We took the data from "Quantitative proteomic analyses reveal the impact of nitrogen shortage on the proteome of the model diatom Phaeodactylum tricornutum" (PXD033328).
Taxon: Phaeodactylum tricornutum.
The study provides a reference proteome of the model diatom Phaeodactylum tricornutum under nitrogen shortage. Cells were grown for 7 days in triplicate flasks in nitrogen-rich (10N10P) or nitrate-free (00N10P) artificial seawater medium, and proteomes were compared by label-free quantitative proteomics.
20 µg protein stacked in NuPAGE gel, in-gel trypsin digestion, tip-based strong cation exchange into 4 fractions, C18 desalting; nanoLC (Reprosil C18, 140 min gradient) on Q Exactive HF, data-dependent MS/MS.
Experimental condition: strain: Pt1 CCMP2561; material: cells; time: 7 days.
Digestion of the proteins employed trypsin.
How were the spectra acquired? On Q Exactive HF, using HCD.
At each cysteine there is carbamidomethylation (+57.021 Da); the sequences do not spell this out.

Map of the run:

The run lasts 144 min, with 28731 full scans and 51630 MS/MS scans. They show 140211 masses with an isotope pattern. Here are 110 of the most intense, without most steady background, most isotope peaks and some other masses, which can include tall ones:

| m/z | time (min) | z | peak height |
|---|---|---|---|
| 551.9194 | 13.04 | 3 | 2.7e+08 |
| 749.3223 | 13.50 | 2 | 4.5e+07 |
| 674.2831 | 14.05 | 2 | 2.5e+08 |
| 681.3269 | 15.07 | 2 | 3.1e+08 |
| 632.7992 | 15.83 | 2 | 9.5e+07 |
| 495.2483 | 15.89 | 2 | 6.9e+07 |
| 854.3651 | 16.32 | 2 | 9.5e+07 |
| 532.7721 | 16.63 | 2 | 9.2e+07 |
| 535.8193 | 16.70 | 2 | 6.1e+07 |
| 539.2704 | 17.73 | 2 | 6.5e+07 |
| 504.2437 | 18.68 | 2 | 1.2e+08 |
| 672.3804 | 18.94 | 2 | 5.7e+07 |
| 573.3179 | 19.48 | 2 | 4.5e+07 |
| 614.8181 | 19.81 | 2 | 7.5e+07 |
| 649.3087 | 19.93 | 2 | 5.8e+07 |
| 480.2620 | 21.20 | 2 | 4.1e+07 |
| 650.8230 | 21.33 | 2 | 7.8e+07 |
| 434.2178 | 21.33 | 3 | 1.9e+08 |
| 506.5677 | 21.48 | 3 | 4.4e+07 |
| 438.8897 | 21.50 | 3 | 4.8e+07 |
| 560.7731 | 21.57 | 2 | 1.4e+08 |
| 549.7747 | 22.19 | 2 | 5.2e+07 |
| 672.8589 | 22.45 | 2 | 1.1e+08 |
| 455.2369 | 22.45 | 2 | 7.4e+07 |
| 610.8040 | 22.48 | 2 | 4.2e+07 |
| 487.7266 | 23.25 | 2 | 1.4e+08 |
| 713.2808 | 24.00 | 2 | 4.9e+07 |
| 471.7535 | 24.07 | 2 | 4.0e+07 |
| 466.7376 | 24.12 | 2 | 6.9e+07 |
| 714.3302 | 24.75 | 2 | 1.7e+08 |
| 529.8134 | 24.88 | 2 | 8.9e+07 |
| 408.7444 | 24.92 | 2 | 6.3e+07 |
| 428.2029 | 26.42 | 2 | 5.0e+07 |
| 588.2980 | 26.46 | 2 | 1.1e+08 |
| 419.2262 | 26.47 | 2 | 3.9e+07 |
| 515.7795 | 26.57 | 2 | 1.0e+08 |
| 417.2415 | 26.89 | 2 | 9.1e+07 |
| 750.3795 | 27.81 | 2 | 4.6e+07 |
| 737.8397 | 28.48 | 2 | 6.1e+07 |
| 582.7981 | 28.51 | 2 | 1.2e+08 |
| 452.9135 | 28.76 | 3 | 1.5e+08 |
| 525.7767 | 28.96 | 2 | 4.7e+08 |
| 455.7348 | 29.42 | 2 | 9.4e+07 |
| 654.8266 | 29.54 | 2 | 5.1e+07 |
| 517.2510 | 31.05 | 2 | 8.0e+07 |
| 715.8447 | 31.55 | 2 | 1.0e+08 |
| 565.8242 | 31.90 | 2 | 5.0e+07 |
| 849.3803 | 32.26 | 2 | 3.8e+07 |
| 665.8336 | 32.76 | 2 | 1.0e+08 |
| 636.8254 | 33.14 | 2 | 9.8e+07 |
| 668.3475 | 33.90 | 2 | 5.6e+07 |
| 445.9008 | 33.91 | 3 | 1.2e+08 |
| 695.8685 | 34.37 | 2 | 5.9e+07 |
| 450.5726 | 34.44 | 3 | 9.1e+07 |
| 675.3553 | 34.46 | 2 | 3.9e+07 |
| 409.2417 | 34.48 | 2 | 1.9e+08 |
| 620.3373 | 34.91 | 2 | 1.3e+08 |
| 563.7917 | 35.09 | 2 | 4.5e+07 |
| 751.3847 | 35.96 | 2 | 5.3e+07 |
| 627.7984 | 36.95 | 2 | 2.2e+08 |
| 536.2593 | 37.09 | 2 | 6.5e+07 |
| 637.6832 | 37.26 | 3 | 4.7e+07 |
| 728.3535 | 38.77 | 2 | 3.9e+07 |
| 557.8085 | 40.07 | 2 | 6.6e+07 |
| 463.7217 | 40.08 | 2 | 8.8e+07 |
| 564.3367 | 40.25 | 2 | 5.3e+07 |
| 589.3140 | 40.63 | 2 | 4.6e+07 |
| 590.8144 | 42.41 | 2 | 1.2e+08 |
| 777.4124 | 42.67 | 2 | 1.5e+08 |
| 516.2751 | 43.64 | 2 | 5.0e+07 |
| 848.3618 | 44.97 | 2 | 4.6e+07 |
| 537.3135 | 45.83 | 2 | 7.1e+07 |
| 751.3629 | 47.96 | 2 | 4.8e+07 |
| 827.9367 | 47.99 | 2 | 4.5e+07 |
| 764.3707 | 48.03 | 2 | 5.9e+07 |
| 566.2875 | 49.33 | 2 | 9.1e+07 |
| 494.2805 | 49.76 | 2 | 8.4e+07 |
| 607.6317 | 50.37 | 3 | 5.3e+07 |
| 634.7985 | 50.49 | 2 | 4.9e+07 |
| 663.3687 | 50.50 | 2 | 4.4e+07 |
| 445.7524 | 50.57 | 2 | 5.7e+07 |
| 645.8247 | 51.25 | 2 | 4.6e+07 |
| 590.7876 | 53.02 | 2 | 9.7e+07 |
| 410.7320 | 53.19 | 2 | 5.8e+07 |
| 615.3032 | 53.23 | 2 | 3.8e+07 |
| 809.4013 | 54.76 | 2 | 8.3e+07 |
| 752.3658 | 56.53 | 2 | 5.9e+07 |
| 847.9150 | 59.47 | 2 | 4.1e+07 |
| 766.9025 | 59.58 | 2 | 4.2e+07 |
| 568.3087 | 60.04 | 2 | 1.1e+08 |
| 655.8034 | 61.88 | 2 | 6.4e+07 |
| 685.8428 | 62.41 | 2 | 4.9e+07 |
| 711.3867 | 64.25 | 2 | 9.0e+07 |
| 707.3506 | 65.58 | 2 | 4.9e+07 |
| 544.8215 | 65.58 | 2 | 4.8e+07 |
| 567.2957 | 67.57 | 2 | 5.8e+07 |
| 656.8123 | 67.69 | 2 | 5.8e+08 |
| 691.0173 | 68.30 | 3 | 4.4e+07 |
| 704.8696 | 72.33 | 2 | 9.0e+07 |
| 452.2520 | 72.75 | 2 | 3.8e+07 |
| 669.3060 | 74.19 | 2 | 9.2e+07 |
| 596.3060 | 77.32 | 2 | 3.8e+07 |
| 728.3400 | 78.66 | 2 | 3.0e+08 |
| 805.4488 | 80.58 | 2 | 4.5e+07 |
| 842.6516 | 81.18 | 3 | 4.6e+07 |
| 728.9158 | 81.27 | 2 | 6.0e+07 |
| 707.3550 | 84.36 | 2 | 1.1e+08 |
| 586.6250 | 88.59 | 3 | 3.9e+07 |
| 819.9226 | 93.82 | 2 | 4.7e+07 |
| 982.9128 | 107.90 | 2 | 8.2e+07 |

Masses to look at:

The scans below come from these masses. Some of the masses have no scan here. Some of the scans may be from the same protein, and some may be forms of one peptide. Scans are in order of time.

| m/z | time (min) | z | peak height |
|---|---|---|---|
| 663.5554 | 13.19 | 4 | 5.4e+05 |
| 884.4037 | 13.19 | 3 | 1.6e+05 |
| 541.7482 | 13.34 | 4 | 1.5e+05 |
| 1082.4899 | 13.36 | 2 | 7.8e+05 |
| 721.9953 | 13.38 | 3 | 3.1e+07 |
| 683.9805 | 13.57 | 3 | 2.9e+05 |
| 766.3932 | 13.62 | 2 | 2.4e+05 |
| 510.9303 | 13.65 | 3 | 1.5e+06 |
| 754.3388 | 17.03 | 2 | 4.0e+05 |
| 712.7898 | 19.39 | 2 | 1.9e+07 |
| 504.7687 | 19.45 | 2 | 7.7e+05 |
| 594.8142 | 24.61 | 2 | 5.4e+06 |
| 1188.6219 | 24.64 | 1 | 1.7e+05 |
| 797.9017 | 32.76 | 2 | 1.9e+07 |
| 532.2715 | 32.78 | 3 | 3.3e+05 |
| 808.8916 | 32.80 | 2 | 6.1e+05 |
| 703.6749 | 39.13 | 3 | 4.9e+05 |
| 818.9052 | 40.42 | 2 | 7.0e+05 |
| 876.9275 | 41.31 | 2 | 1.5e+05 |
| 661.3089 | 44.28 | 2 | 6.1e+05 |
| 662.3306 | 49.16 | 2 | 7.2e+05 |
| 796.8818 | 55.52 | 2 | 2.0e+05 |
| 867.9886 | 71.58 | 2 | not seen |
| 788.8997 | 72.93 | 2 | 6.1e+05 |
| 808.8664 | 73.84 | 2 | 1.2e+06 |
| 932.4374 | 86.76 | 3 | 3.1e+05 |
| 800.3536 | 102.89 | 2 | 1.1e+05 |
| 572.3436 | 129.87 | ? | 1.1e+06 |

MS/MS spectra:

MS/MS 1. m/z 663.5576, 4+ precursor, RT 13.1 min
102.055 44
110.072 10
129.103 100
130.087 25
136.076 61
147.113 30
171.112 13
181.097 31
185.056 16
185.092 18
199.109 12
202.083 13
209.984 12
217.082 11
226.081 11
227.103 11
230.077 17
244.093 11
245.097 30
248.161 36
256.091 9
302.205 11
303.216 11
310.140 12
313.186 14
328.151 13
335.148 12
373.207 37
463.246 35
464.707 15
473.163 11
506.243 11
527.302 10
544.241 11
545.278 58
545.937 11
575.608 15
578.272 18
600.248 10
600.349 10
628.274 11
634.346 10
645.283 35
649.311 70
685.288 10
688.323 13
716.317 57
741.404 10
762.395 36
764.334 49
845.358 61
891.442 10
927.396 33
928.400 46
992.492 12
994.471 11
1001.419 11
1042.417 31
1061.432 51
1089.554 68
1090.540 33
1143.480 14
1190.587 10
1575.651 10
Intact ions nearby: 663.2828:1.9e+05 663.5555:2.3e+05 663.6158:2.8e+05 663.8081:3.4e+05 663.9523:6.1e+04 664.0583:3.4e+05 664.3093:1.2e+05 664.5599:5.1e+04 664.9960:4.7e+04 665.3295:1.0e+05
Sequence: NDQDKPTEPM(ox)STTTPTEGAKEETK
Reliability: 0.99
Other contenders: none close
Protein: Uncharacterized protein (PTTT1_LOCUS3640, A0A8J9X0G5)
Identified fragments:
mz,ion
147.113,y1
248.161,y2
506.243,y4
634.346,y5
762.395,y7
891.442,y8
992.492,y9
1089.554,y10
545.278,y10 2+
1190.587,y11
230.077,b2
473.163,b4
928.400,b8
464.707,b8 2+
129.103,y1-H2O
130.087,y1-NH3
688.323,y13-NH3 2+
202.083,a2
310.140,int. PTE-H2O
328.151,int. PTE
102.055,E immonium

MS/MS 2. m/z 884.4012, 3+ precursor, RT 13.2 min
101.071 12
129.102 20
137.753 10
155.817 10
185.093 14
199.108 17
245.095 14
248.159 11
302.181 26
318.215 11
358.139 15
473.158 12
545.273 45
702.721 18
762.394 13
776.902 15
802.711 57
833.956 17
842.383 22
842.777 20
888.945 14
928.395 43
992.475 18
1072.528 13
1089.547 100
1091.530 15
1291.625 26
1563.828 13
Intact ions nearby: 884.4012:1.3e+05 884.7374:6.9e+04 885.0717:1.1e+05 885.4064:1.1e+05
Same neutral mass as scan 1, in a different charge state and at about the same time. Shared peaks include scan 1's b4, b8, y2, y7, y9, y10 and y10 2+.
Sequence: NDQDKPTEPM(ox)STTTPTEGAKEETK
Reliability: 0.90
Other contenders: none close
Protein: Uncharacterized protein (PTTT1_LOCUS3640, A0A8J9X0G5)
Identified fragments:
mz,ion
248.159,y2
762.394,y7
992.475,y9
1089.547,y10
545.273,y10 2+
1291.625,y12
358.139,b3
473.158,b4
928.395,b8
129.102,y1-H2O
1072.528,y10-NH3
199.108,int. PT
245.095,int. PM(ox)
101.071,Q immonium

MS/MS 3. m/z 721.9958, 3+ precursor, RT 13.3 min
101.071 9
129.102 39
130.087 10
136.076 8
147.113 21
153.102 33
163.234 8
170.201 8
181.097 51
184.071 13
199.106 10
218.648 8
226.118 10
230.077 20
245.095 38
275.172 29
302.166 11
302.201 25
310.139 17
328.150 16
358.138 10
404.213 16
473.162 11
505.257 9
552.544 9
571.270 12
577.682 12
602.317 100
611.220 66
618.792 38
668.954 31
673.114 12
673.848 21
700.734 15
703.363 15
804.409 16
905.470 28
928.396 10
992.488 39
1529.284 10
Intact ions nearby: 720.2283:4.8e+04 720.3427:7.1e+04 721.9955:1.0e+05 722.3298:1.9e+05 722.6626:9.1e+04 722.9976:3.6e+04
Relative to scan 2, the neutral mass is about 487.22 Da lighter. The peaks in common include scan 2's b3, b4 and b8. Shifted by that mass: scan 2's y7 to 275.172 (y3 here), y9 to 505.257 (y5 here), y10 to 602.317 (y6 here), y12 to 804.409 (y8 here).
Sequence: NDQDKPTEPM(ox)STTTPTEGAK
Reliability: 0.99
Other contenders: none close
Protein: Uncharacterized protein (PTTT1_LOCUS3640, A0A8J9X0G5)
Identified fragments:
mz,ion
147.113,y1
275.172,y3
404.213,y4
505.257,y5
602.317,y6
703.363,y7
804.409,y8
992.488,y10
618.792,y12 2+
230.077,b2
358.138,b3
473.162,b4
928.396,b8
129.102,y1-H2O
130.087,y1-NH3
181.097,int. PT-H2O
199.106,int. PT
245.095,int. PM(ox)
310.139,int. PTE-H2O
328.150,int. PTE
101.071,Q immonium

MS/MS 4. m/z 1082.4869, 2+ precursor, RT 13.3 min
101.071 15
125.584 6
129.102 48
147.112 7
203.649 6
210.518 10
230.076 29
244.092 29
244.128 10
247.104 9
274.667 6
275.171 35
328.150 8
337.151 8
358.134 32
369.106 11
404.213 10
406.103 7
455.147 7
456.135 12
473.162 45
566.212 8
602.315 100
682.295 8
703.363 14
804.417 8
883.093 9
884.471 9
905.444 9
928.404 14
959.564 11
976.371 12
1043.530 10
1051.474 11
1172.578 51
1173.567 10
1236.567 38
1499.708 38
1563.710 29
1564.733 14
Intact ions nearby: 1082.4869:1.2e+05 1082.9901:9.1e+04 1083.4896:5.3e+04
The same neutral mass as scan 3, at another charge and at about the same time. Recurring here: scan 3's b4, b8, y1, y3, y4, y6, y7 and y8.
Sequence: NDQDKPTEPM(ox)STTTPTEGAK
Reliability: 0.99
Other contenders: none close
Protein: Uncharacterized protein (PTTT1_LOCUS3640, A0A8J9X0G5)
Identified fragments:
mz,ion
147.112,y1
275.171,y3
404.213,y4
602.315,y6
703.363,y7
804.417,y8
905.444,y9
1236.567,y12
1563.710,y15
230.076,b2
358.134,b3
473.162,b4
928.404,b8
129.102,y1-H2O
1172.578,y12-CH4SO
455.147,b4-H2O
456.135,b4-NH3
244.092,int. DQ
244.128,int. DK
328.150,int. PTE
101.071,Q immonium

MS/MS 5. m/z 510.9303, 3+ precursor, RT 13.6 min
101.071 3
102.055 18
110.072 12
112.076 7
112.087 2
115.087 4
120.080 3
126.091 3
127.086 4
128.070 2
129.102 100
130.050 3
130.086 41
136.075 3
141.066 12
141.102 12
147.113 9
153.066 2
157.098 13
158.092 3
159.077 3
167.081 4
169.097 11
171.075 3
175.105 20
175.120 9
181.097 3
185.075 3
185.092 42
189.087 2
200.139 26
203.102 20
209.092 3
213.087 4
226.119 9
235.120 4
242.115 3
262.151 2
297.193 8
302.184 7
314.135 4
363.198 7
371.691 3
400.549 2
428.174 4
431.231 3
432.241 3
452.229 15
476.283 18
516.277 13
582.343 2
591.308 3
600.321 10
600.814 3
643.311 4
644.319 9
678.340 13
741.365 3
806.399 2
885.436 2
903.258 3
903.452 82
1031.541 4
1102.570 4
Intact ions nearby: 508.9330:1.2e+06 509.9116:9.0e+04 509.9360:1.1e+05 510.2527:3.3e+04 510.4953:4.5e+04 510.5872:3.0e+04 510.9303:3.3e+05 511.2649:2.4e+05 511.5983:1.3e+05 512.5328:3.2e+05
Sequence: TTEPAKPQSDITSR
Reliability: 0.99
Other contenders: none close
Protein: Peptidyl-prolyl cis-trans isomerase (PHATRDRAFT_9011, B7FPA7)
Identified fragments:
mz,ion
175.120,y1
262.151,y2
363.198,y3
476.283,y4
591.308,y5
678.340,y6
806.399,y7
903.452,y8
452.229,y8 2+
1031.541,y9
516.277,y9 2+
600.321,y11 2+
400.549,y11 3+
203.102,b2
158.092,y1-NH3
885.436,y8-H2O
185.092,b2-H2O
314.135,b3-H2O
175.105,a2
141.102,int. PA-CO
169.097,int. PA
171.075,int. TS-H2O
189.087,int. TS
200.139,int. AK
226.119,int. PQ
297.193,int. PAK
428.174,int. PQSD
101.071,Q immonium
102.055,E immonium
112.087,R-NH3 immonium

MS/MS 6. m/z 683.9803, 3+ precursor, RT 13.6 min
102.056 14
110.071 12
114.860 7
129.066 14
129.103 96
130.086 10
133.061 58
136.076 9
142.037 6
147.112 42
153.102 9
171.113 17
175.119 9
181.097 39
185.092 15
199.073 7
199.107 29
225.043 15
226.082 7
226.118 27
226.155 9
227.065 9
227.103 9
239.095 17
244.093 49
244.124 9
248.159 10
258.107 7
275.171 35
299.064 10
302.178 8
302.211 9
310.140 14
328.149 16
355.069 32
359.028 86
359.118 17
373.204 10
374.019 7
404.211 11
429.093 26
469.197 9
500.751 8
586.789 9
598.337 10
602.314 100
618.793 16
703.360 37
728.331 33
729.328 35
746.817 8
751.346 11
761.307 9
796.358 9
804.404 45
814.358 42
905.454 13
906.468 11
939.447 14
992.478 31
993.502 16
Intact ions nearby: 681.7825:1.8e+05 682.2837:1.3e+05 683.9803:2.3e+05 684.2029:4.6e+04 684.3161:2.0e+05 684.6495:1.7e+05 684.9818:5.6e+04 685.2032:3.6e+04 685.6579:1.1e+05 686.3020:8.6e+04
Against scan 4, this peptide measures about 114.04 Da lighter. Shared peaks include scan 4's y1, y3, y4, y6, y7, y8 and y9. Shifted by that mass: that scan's b3 to 244.093 (b2 here), b4 to 359.118 (b3 here), b8 to 814.358 (b7 here).
Sequence: DQDKPTEPM(ox)STTTPTEGAK
Reliability: 0.99
Other contenders: none close
Protein: Uncharacterized protein (PTTT1_LOCUS3640, A0A8J9X0G5)
Identified fragments:
mz,ion
147.112,y1
275.171,y3
404.211,y4
602.314,y6
703.360,y7
804.404,y8
905.454,y9
992.478,y10
618.793,y12 2+
244.093,b2
359.118,b3
814.358,b7
129.103,y1-H2O
130.086,y1-NH3
586.789,y12-CH4SO 2+
226.082,b2-H2O
227.065,b2-NH3
469.197,b4-H2O
796.358,b7-H2O
258.107,int. EGA
310.140,int. PTE-H2O
328.149,int. PTE
102.056,E immonium

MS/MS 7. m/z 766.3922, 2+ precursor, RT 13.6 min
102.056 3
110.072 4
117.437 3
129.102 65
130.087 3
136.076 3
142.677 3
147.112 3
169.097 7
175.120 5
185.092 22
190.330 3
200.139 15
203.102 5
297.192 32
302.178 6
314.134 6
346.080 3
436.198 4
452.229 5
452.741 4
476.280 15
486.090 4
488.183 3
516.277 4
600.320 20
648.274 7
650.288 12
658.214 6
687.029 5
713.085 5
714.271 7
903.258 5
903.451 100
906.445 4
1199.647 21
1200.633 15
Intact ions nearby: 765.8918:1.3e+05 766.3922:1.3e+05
Sequence: TTEPAKPQSDITSR picked at isotope +1
Reliability: 0.90
Other contenders: none close
Protein: Peptidyl-prolyl cis-trans isomerase (PHATRDRAFT_9011, B7FPA7)
Identified fragments:
mz,ion
175.120,y1
476.280,y4
903.451,y8
452.229,y8 2+
516.277,y9 2+
1199.647,y11
600.320,y11 2+
203.102,b2
185.092,b2-H2O
314.134,b3-H2O
169.097,int. PA
200.139,int. AK
297.192,int. PAK
102.056,E immonium

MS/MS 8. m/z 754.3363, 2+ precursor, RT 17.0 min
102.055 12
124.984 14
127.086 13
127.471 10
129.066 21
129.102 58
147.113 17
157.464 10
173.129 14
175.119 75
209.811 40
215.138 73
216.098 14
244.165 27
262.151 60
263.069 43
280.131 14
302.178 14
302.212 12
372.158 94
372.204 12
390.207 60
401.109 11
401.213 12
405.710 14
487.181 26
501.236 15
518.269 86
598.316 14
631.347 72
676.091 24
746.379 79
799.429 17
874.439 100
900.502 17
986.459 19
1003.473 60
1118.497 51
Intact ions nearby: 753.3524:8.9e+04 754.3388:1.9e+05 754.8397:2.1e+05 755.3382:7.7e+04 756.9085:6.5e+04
Sequence: EIM(ox)DEQDLQQSR
Reliability: 0.99
Other contenders: none close
Protein: HSF-type DNA-binding domain-containing protein (PTTT1_LOCUS29492, A0A8J9X647)
Identified fragments:
mz,ion
175.119,y1
262.151,y2
390.207,y3
518.269,y4
631.347,y5
746.379,y6
874.439,y7
1003.473,y8
1118.497,y9
372.204,y3-H2O
501.236,y4-NH3
986.459,y8-NH3
372.158,b3-H2O
487.181,b4-H2O
102.055,a1
215.138,a2
216.098,int. QS
263.069,int. M(ox)D

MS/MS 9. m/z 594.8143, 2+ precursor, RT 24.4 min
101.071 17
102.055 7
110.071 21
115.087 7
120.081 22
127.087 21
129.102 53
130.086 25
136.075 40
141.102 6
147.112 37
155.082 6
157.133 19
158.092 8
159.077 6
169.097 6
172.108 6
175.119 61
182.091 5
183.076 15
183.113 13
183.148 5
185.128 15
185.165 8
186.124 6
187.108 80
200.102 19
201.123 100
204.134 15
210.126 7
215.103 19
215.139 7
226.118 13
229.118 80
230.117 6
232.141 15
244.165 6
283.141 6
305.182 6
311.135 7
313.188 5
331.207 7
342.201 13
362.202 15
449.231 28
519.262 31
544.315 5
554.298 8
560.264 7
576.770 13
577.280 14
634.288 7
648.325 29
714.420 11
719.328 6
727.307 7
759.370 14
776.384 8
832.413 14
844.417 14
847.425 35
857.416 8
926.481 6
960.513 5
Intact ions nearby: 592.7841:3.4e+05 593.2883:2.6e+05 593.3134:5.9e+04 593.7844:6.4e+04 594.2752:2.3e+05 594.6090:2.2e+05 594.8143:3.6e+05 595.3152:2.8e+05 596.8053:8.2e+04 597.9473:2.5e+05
Sequence: DLIAQAQSGTGK
Reliability: 0.99
Other contenders: none close
Protein: RNA helicase (PHATR_25743, B5Y531)
Identified fragments:
mz,ion
147.112,y1
204.134,y2
305.182,y3
362.202,y4
449.231,y5
648.325,y7
776.384,y8
847.425,y9
960.513,y10
229.118,b2
342.201,b3
129.102,y1-H2O
130.086,y1-NH3
186.124,y2-H2O
187.108,y2-NH3
560.264,y6-NH3
759.370,y8-NH3
201.123,a2
157.133,int. IA-CO
159.077,int. GT
172.108,int. AQ-CO
185.128,int. IA
200.102,int. AQ
313.188,int. IAQ
101.071,Q immonium

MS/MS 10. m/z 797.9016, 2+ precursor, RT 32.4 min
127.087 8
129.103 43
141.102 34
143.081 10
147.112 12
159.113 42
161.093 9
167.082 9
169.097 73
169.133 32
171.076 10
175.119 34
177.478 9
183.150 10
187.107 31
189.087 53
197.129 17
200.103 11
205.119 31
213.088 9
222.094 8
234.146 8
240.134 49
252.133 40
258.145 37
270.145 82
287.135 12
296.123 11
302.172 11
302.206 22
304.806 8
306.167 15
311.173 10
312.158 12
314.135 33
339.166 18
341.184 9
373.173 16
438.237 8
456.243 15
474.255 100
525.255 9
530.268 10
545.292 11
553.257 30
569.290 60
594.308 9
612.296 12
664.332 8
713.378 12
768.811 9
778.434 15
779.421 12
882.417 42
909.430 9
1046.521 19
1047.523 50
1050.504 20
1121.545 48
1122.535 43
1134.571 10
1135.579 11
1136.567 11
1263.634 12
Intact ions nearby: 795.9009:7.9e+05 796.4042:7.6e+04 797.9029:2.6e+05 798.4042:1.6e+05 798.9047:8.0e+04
Sequence: KEDPVPSEPAAPATSV
Reliability: 0.99
Other contenders: none close
Protein: Uncharacterized protein (PTTT1_LOCUS3640, A0A8J9X0G5)
Identified fragments:
mz,ion
205.119,y2
306.167,y3
474.255,y5
545.292,y6
713.378,y8
258.145,b2
373.173,b3
569.290,b5
882.417,b8
1050.504,b10
1121.545,b11
187.107,y2-H2O
456.243,y5-H2O
240.134,b2-H2O
252.133,int. PAT-H2O
270.145,int. PAT
296.123,int. PSE-H2O
311.173,int. AAPA
312.158,int. DPV
314.135,int. PSE
341.184,int. APAT
553.257,int. PSEPAA

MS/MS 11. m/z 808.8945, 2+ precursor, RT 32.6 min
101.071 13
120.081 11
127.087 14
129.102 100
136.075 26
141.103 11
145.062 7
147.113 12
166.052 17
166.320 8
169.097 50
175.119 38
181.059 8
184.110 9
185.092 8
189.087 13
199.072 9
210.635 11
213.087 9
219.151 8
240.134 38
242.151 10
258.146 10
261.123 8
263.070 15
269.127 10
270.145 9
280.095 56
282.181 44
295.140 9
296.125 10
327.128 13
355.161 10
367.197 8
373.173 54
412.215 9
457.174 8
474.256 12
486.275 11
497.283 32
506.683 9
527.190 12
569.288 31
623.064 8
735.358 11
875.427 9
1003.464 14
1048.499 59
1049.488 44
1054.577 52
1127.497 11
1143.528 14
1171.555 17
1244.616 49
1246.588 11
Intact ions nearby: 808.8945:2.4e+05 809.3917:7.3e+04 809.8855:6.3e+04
Sequence: KEDPVPSEPAAPATSV plus a sodium ion in place of a proton (+21.982 Da), site not determined
Reliability: 0.40
Other contenders: something else (0.60)
Protein: Uncharacterized protein (PTTT1_LOCUS3640, A0A8J9X0G5), if the peptide is right
Identified fragments:
mz,ion
474.256,y5
1048.499,y11
1244.616,y13
258.146,b2
373.173,b3
569.288,b5
1143.528,b11
240.134,b2-H2O
355.161,b3-H2O
735.358,b7-H2O
270.145,int. PAT

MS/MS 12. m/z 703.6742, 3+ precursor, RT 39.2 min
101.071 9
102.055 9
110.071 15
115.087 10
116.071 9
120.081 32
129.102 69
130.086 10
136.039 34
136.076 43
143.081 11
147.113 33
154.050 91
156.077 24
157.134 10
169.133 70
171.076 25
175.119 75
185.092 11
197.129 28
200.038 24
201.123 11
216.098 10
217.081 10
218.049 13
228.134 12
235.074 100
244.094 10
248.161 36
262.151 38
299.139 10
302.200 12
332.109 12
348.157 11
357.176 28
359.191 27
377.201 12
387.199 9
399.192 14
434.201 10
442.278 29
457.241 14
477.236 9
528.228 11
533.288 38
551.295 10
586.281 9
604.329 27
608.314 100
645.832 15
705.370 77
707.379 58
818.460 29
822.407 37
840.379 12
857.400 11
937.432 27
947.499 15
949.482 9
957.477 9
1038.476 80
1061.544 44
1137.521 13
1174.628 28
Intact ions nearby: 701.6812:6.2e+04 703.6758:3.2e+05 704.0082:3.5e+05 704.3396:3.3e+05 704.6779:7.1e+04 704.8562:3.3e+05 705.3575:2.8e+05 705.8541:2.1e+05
Sequence: DNKVESTTPVTDDVGTFQR
Reliability: 0.99
Other contenders: none close
Protein: RPN13 DEUBAD domain-containing protein (PTTT1_LOCUS34439, A0A8J9SR81)
Identified fragments:
mz,ion
175.119,y1
551.295,y4
608.314,y5
707.379,y6
822.407,y7
937.432,y8
1038.476,y9
457.241,b4
586.281,b5
533.288,y4-H2O
171.076,b3-NH3 2+
857.400,b8-H2O
332.109,int. TDD
434.201,int. GTFQ
528.228,int. PVTDD
101.071,Q immonium
102.055,E immonium
120.081,F immonium

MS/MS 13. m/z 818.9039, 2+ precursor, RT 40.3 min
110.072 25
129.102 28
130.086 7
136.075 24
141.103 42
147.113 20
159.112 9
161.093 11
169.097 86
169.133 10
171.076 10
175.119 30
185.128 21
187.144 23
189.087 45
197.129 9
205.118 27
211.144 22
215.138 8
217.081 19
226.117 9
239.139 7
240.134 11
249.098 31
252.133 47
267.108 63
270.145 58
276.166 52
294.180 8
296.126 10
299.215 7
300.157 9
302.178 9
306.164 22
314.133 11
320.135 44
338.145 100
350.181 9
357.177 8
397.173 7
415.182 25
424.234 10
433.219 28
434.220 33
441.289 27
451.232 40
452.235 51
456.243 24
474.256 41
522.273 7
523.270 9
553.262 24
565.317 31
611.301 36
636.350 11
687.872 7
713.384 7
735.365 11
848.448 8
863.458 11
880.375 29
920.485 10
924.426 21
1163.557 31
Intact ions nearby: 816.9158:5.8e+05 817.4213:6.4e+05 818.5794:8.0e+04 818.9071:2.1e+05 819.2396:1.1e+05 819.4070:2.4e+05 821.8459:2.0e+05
Sequence: (ac)-KEDPVPSEPAAPATSV
Reliability: 0.35
Other contenders: something else (0.65)
Protein: Uncharacterized protein (PTTT1_LOCUS3640, A0A8J9X0G5), if the peptide is right
Identified fragments:
mz,ion
205.118,y2
306.164,y3
474.256,y5
713.384,y8
300.157,b2
415.182,b3
611.301,b5
924.426,b8
1163.557,b11
456.243,y5-H2O
397.173,b3-H2O

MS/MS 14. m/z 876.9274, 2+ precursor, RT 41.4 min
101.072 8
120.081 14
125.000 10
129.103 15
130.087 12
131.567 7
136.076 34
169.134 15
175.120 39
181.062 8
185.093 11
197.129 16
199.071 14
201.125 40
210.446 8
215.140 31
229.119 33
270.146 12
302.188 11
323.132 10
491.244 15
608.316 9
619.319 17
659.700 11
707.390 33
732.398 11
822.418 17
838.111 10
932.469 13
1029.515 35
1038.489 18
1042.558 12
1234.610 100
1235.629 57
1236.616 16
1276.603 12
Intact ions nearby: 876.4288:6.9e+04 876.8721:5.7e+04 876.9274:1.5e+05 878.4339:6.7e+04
Sequence: VESTTPVTDDVGTFQR picked at isotope +1
Reliability: 0.90
Other contenders: none close
Protein: RPN13 DEUBAD domain-containing protein (PTTT1_LOCUS34439, A0A8J9SR81)
Identified fragments:
mz,ion
175.120,y1
608.316,y5
707.390,y6
822.418,y7
1038.489,y9
1234.610,y11
229.119,b2
201.125,a2
169.134,int. PV-CO
197.129,int. PV
101.072,Q immonium
120.081,F immonium

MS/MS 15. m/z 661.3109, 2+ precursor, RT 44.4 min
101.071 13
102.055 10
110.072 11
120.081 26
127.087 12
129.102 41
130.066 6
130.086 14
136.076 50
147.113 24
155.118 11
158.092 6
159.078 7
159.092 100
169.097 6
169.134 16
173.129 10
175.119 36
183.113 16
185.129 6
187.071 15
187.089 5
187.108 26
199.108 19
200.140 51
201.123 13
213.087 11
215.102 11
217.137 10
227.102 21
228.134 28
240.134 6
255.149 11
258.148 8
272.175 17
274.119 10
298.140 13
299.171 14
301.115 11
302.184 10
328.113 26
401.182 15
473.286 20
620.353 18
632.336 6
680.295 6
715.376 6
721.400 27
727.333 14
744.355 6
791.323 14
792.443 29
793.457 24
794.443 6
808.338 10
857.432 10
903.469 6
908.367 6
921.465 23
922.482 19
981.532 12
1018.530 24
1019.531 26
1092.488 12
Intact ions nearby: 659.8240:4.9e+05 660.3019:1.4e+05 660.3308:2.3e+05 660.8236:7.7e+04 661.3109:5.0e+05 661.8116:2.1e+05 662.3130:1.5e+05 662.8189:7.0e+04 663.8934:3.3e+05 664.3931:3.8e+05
Sequence: VDWLQEEM(ox)QK
Reliability: 0.80
Other contenders: something else (0.20)
Protein: RNA helicase (PHATR_25743, B5Y531), if the peptide is right
Identified fragments:
mz,ion
147.113,y1
680.295,y5
808.338,y6
215.102,b2
401.182,b3
129.102,y1-H2O
130.086,y1-NH3
258.148,y2-NH3
744.355,y6-CH4SO
791.323,y6-NH3
857.432,y7-CH4SO
187.108,a2
101.071,Q immonium
102.055,E immonium
159.092,W immonium
Probable second peptide in the scan: ADNPEATFGGIAR (2+), giving y1 175.119, b2 187.071, b3 301.115, y5 473.286, y6 620.353, y7 721.400, y10 1018.530

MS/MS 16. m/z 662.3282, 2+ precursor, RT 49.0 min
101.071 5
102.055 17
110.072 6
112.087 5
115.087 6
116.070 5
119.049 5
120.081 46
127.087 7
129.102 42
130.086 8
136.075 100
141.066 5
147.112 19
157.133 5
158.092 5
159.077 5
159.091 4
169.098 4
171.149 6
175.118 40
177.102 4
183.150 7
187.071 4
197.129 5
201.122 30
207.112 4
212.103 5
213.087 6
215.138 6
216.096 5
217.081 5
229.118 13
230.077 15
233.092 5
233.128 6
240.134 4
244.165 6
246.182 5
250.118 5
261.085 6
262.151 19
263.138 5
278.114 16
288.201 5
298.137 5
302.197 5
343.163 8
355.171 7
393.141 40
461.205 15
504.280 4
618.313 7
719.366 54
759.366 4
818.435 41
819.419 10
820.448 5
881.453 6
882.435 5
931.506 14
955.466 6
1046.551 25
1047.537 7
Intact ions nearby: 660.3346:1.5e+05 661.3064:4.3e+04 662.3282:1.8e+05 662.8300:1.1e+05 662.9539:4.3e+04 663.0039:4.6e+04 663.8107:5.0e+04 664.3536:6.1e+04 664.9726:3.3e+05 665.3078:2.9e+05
Sequence: YNDLVTNLESR
Reliability: 0.99
Other contenders: none close
Protein: Aminotransferase (PHATRDRAFT_45701, B7FYK5)
Identified fragments:
mz,ion
175.118,y1
262.151,y2
504.280,y4
618.313,y5
719.366,y6
818.435,y7
931.506,y8
1046.551,y9
278.114,b2
393.141,b3
158.092,y1-NH3
261.085,b2-NH3
250.118,a2
201.122,int. VT
216.096,int. TN
217.081,int. ES
229.118,int. DL
230.077,int. ND
343.163,int. NDL
102.055,E immonium
112.087,R-NH3 immonium
136.075,Y immonium

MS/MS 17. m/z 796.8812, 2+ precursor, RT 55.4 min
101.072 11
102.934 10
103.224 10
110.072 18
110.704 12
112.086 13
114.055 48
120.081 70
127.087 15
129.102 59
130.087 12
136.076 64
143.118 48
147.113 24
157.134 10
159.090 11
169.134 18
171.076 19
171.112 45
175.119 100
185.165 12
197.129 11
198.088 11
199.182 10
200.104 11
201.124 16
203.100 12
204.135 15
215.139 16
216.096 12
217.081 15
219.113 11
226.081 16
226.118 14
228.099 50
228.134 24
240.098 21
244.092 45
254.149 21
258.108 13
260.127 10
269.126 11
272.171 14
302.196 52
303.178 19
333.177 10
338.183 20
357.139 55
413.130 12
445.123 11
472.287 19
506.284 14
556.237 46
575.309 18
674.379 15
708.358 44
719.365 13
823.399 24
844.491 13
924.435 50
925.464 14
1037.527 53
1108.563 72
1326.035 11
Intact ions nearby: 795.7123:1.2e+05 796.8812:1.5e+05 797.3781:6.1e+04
Sequence: (ac)-ANEQALTDQELYR
Reliability: 0.99
Other contenders: none close
Protein: HSF-type DNA-binding domain-containing protein (PTTT1_LOCUS29492, A0A8J9X647)
Identified fragments:
mz,ion
175.119,y1
338.183,y2
708.358,y5
823.399,y6
924.435,y7
1037.527,y8
1108.563,y9
114.055,b1
228.099,b2
357.139,b3
556.237,b5
200.104,a2
197.129,int. LT-H2O
215.139,int. LT
217.081,int. TD
226.081,int. NE-H2O
240.098,int. EQ-H2O
244.092,int. NE
258.108,int. EQ
101.072,Q immonium
112.086,R-NH3 immonium
136.076,Y immonium

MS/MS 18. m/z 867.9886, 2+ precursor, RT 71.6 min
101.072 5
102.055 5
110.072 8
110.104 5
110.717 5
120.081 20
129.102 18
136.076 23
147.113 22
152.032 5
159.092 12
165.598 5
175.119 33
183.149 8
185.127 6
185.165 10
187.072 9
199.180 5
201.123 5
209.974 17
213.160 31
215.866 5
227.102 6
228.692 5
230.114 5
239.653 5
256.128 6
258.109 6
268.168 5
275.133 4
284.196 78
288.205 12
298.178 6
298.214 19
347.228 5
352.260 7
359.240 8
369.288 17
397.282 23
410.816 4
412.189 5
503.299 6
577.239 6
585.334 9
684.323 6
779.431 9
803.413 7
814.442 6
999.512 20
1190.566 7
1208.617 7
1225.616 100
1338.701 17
Sequence: LVALLPEGQQTPEALR
Reliability: 0.99
Other contenders: none close
Protein: RPN13 DEUBAD domain-containing protein (PTTT1_LOCUS34439, A0A8J9SR81)
Identified fragments:
mz,ion
175.119,y1
288.205,y2
359.240,y3
585.334,y5
814.442,y7
999.512,y9
1225.616,y11
1338.701,y12
213.160,b2
284.196,b3
397.282,b4
185.165,a2
369.288,a4
185.127,int. AL
187.072,int. EG
227.102,int. PE
230.114,int. QT
298.214,int. ALL
101.072,Q immonium
102.055,E immonium

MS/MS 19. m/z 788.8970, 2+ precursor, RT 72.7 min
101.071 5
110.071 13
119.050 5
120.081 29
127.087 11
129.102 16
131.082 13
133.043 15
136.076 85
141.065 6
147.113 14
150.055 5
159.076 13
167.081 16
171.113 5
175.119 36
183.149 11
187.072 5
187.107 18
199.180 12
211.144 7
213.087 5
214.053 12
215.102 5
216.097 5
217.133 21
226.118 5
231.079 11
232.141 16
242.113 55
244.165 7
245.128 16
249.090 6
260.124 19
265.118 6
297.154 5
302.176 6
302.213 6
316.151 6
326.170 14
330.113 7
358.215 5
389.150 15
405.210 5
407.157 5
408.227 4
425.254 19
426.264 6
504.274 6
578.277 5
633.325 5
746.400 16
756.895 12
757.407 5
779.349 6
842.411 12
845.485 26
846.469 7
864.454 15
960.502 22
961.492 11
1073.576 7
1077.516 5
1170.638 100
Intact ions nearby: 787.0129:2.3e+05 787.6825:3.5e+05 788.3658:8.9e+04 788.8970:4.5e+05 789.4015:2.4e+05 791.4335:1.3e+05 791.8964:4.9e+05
Sequence: SATM(ox)PLDVLEVTER
Reliability: 0.99
Other contenders: none close
Protein: RNA helicase (PHATR_25743, B5Y531)
Identified fragments:
mz,ion
175.119,y1
405.210,y3
504.274,y4
633.325,y5
746.400,y6
845.485,y7
960.502,y8
1073.576,y9
1170.638,y10
159.076,b2
260.124,b3
407.157,b4
141.065,b2-H2O
242.113,b3-H2O
389.150,b4-H2O
131.082,a2
756.895,precursor-CH4SO 2+
326.170,int. PLD

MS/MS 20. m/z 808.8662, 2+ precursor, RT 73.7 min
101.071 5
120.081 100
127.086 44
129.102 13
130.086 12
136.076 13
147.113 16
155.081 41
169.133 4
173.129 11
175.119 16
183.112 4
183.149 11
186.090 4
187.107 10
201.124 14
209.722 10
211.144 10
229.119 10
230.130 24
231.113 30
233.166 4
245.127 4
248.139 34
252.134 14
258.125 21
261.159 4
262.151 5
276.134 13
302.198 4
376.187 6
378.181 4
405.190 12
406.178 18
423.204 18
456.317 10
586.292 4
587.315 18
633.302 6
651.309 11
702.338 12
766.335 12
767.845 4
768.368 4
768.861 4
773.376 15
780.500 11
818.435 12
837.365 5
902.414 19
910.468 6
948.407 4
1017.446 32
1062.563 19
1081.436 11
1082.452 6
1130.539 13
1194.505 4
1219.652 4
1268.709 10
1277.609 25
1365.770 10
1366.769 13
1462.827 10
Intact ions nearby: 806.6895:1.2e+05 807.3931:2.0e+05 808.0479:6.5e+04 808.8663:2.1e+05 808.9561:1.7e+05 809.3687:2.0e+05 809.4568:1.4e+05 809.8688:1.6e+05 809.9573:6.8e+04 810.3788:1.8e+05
Sequence: QFFLDEADEM(ox)LSR
Reliability: 0.99
Other contenders: none close
Protein: RNA helicase (PHATR_25743, B5Y531)
Identified fragments:
mz,ion
175.119,y1
262.151,y2
766.335,y6
837.365,y7
1081.436,y9
276.134,b2
423.204,b3
651.309,b5
245.127,y2-NH3
587.315,y5-CH4SO
702.338,y6-CH4SO
773.376,y7-CH4SO
902.414,y8-CH4SO
1017.446,y9-CH4SO
258.125,b2-H2O
405.190,b3-H2O
406.178,b3-NH3
633.302,b5-H2O
948.407,b8-H2O
101.071,a1
248.139,a2
376.187,int. FLD
120.081,F immonium

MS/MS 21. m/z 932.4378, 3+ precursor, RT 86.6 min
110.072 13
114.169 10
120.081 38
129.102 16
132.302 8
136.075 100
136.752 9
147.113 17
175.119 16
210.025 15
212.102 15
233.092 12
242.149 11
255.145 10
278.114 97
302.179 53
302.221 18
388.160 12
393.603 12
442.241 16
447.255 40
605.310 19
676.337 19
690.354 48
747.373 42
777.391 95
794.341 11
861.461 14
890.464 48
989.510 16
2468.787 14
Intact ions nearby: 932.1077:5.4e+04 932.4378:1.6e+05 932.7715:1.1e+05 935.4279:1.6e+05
Sequence: YNIGPNEESVVSVCEQEIAAYTGHK picked at isotope +1
Reliability: 0.85
Other contenders: something else (0.15)
Protein: Aminotransferase (PHATRDRAFT_45701, B7FYK5)
Identified fragments:
mz,ion
147.113,y1
442.241,y4
605.310,y5
676.337,y6
747.373,y7
989.510,y9
278.114,b2
129.102,y1-H2O
110.072,H immonium
136.075,Y immonium

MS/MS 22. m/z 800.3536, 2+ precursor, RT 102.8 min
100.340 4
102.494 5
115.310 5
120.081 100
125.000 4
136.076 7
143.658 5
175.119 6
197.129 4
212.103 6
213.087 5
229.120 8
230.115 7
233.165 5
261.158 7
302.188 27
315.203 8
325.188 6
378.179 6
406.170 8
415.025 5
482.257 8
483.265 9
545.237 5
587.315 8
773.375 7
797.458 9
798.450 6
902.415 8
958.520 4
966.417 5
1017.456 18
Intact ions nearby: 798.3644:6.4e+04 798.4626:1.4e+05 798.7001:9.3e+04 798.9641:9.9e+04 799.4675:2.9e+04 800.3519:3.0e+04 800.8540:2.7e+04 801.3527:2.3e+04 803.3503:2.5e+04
Sequence: (pyro)-QFFLDEADEM(ox)LSR
Reliability: 0.90
Other contenders: none close
Protein: RNA helicase (PHATR_25743, B5Y531)
Identified fragments:
mz,ion
175.119,y1
966.417,y8
406.170,b3
587.315,y5-CH4SO
773.375,y7-CH4SO
378.179,a3
120.081,F immonium

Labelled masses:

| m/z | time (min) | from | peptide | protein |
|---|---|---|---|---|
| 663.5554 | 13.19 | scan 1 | NDQDKPTEPM(ox)STTTPTEGAKEETK | Uncharacterized protein (A0A8J9X0G5) |
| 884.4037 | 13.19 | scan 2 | NDQDKPTEPM(ox)STTTPTEGAKEETK | Uncharacterized protein (A0A8J9X0G5) |
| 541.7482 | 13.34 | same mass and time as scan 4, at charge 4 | NDQDKPTEPM(ox)STTTPTEGAK | Uncharacterized protein (A0A8J9X0G5) |
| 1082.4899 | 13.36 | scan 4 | NDQDKPTEPM(ox)STTTPTEGAK | Uncharacterized protein (A0A8J9X0G5) |
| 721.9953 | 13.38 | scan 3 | NDQDKPTEPM(ox)STTTPTEGAK | Uncharacterized protein (A0A8J9X0G5) |
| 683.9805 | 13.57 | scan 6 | DQDKPTEPM(ox)STTTPTEGAK | Uncharacterized protein (A0A8J9X0G5) |
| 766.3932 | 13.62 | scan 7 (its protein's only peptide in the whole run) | TTEPAKPQSDITSR picked at isotope +1 | Peptidyl-prolyl cis-trans isomerase (B7FPA7) (rests on one peptide) |
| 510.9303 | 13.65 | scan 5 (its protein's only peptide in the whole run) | TTEPAKPQSDITSR | Peptidyl-prolyl cis-trans isomerase (B7FPA7) (rests on one peptide) |
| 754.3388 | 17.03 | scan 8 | EIM(ox)DEQDLQQSR | HSF-type DNA-binding domain-containing protein (A0A8J9X647) |
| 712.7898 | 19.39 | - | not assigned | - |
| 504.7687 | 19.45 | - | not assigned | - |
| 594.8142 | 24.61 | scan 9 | DLIAQAQSGTGK | RNA helicase (B5Y531) |
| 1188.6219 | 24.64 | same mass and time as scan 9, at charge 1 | DLIAQAQSGTGK | RNA helicase (B5Y531) |
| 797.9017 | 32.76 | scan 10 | KEDPVPSEPAAPATSV | Uncharacterized protein (A0A8J9X0G5) |
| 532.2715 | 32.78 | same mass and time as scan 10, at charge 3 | KEDPVPSEPAAPATSV | Uncharacterized protein (A0A8J9X0G5) |
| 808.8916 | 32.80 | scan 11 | KEDPVPSEPAAPATSV with a sodium ion in place of a proton (+21.982 Da) (unlocalised) (only a guess) | Uncharacterized protein (A0A8J9X0G5), if the peptide is right |
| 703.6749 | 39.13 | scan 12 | DNKVESTTPVTDDVGTFQR | RPN13 DEUBAD domain-containing protein (A0A8J9SR81) |
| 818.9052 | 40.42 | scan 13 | (ac)-KEDPVPSEPAAPATSV (only a guess) | Uncharacterized protein (A0A8J9X0G5), if the peptide is right |
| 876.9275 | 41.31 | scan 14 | VESTTPVTDDVGTFQR picked at isotope +1 | RPN13 DEUBAD domain-containing protein (A0A8J9SR81) |
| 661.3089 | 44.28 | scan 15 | VDWLQEEM(ox)QK (uncertain) | RNA helicase (B5Y531), if the peptide is right |
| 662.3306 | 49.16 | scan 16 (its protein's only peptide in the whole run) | YNDLVTNLESR | Aminotransferase (B7FYK5) (rests on one peptide) |
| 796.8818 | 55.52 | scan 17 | (ac)-ANEQALTDQELYR | HSF-type DNA-binding domain-containing protein (A0A8J9X647) |
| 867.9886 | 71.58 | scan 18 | LVALLPEGQQTPEALR | RPN13 DEUBAD domain-containing protein (A0A8J9SR81) |
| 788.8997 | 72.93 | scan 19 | SATM(ox)PLDVLEVTER | RNA helicase (B5Y531) |
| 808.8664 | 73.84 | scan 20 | QFFLDEADEM(ox)LSR | RNA helicase (B5Y531) |
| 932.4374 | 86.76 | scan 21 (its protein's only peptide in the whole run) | YNIGPNEESVVSVCEQEIAAYTGHK picked at isotope +1 | Aminotransferase (B7FYK5) (rests on one peptide) |
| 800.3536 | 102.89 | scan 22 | (pyro)-QFFLDEADEM(ox)LSR | RNA helicase (B5Y531) |
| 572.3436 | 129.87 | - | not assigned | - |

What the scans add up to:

- Scans 1, 2, 3, 4, 6 and 10: 4 peptides of Uncharacterized protein (PTTT1_LOCUS3640, A0A8J9X0G5). These scans cover residues 115-138 and 147-162 of its 162 residues. Scans 11 and 13 may belong here too.
- Scans 8 and 17: 2 peptides of HSF-type DNA-binding domain-containing protein (PTTT1_LOCUS29492, A0A8J9X647). These scans cover residues 2-14 and 19-30 of its 395 residues.
- Scans 9, 19, 20 and 22: 3 peptides of RNA helicase (PHATR_25743, B5Y531). These scans cover residues 80-91, 186-198 and 221-234 of its 414 residues. Scan 15 may belong here too.
- Scans 12, 14 and 18: 3 peptides of RPN13 DEUBAD domain-containing protein (PTTT1_LOCUS34439, A0A8J9SR81). These scans cover residues 79-97 and 287-302 of its 384 residues.
- Scans 16 and 21: 2 peptides of Aminotransferase (PHATRDRAFT_45701, B7FYK5). These scans cover residues 73-97 and 316-326 of its 444 residues.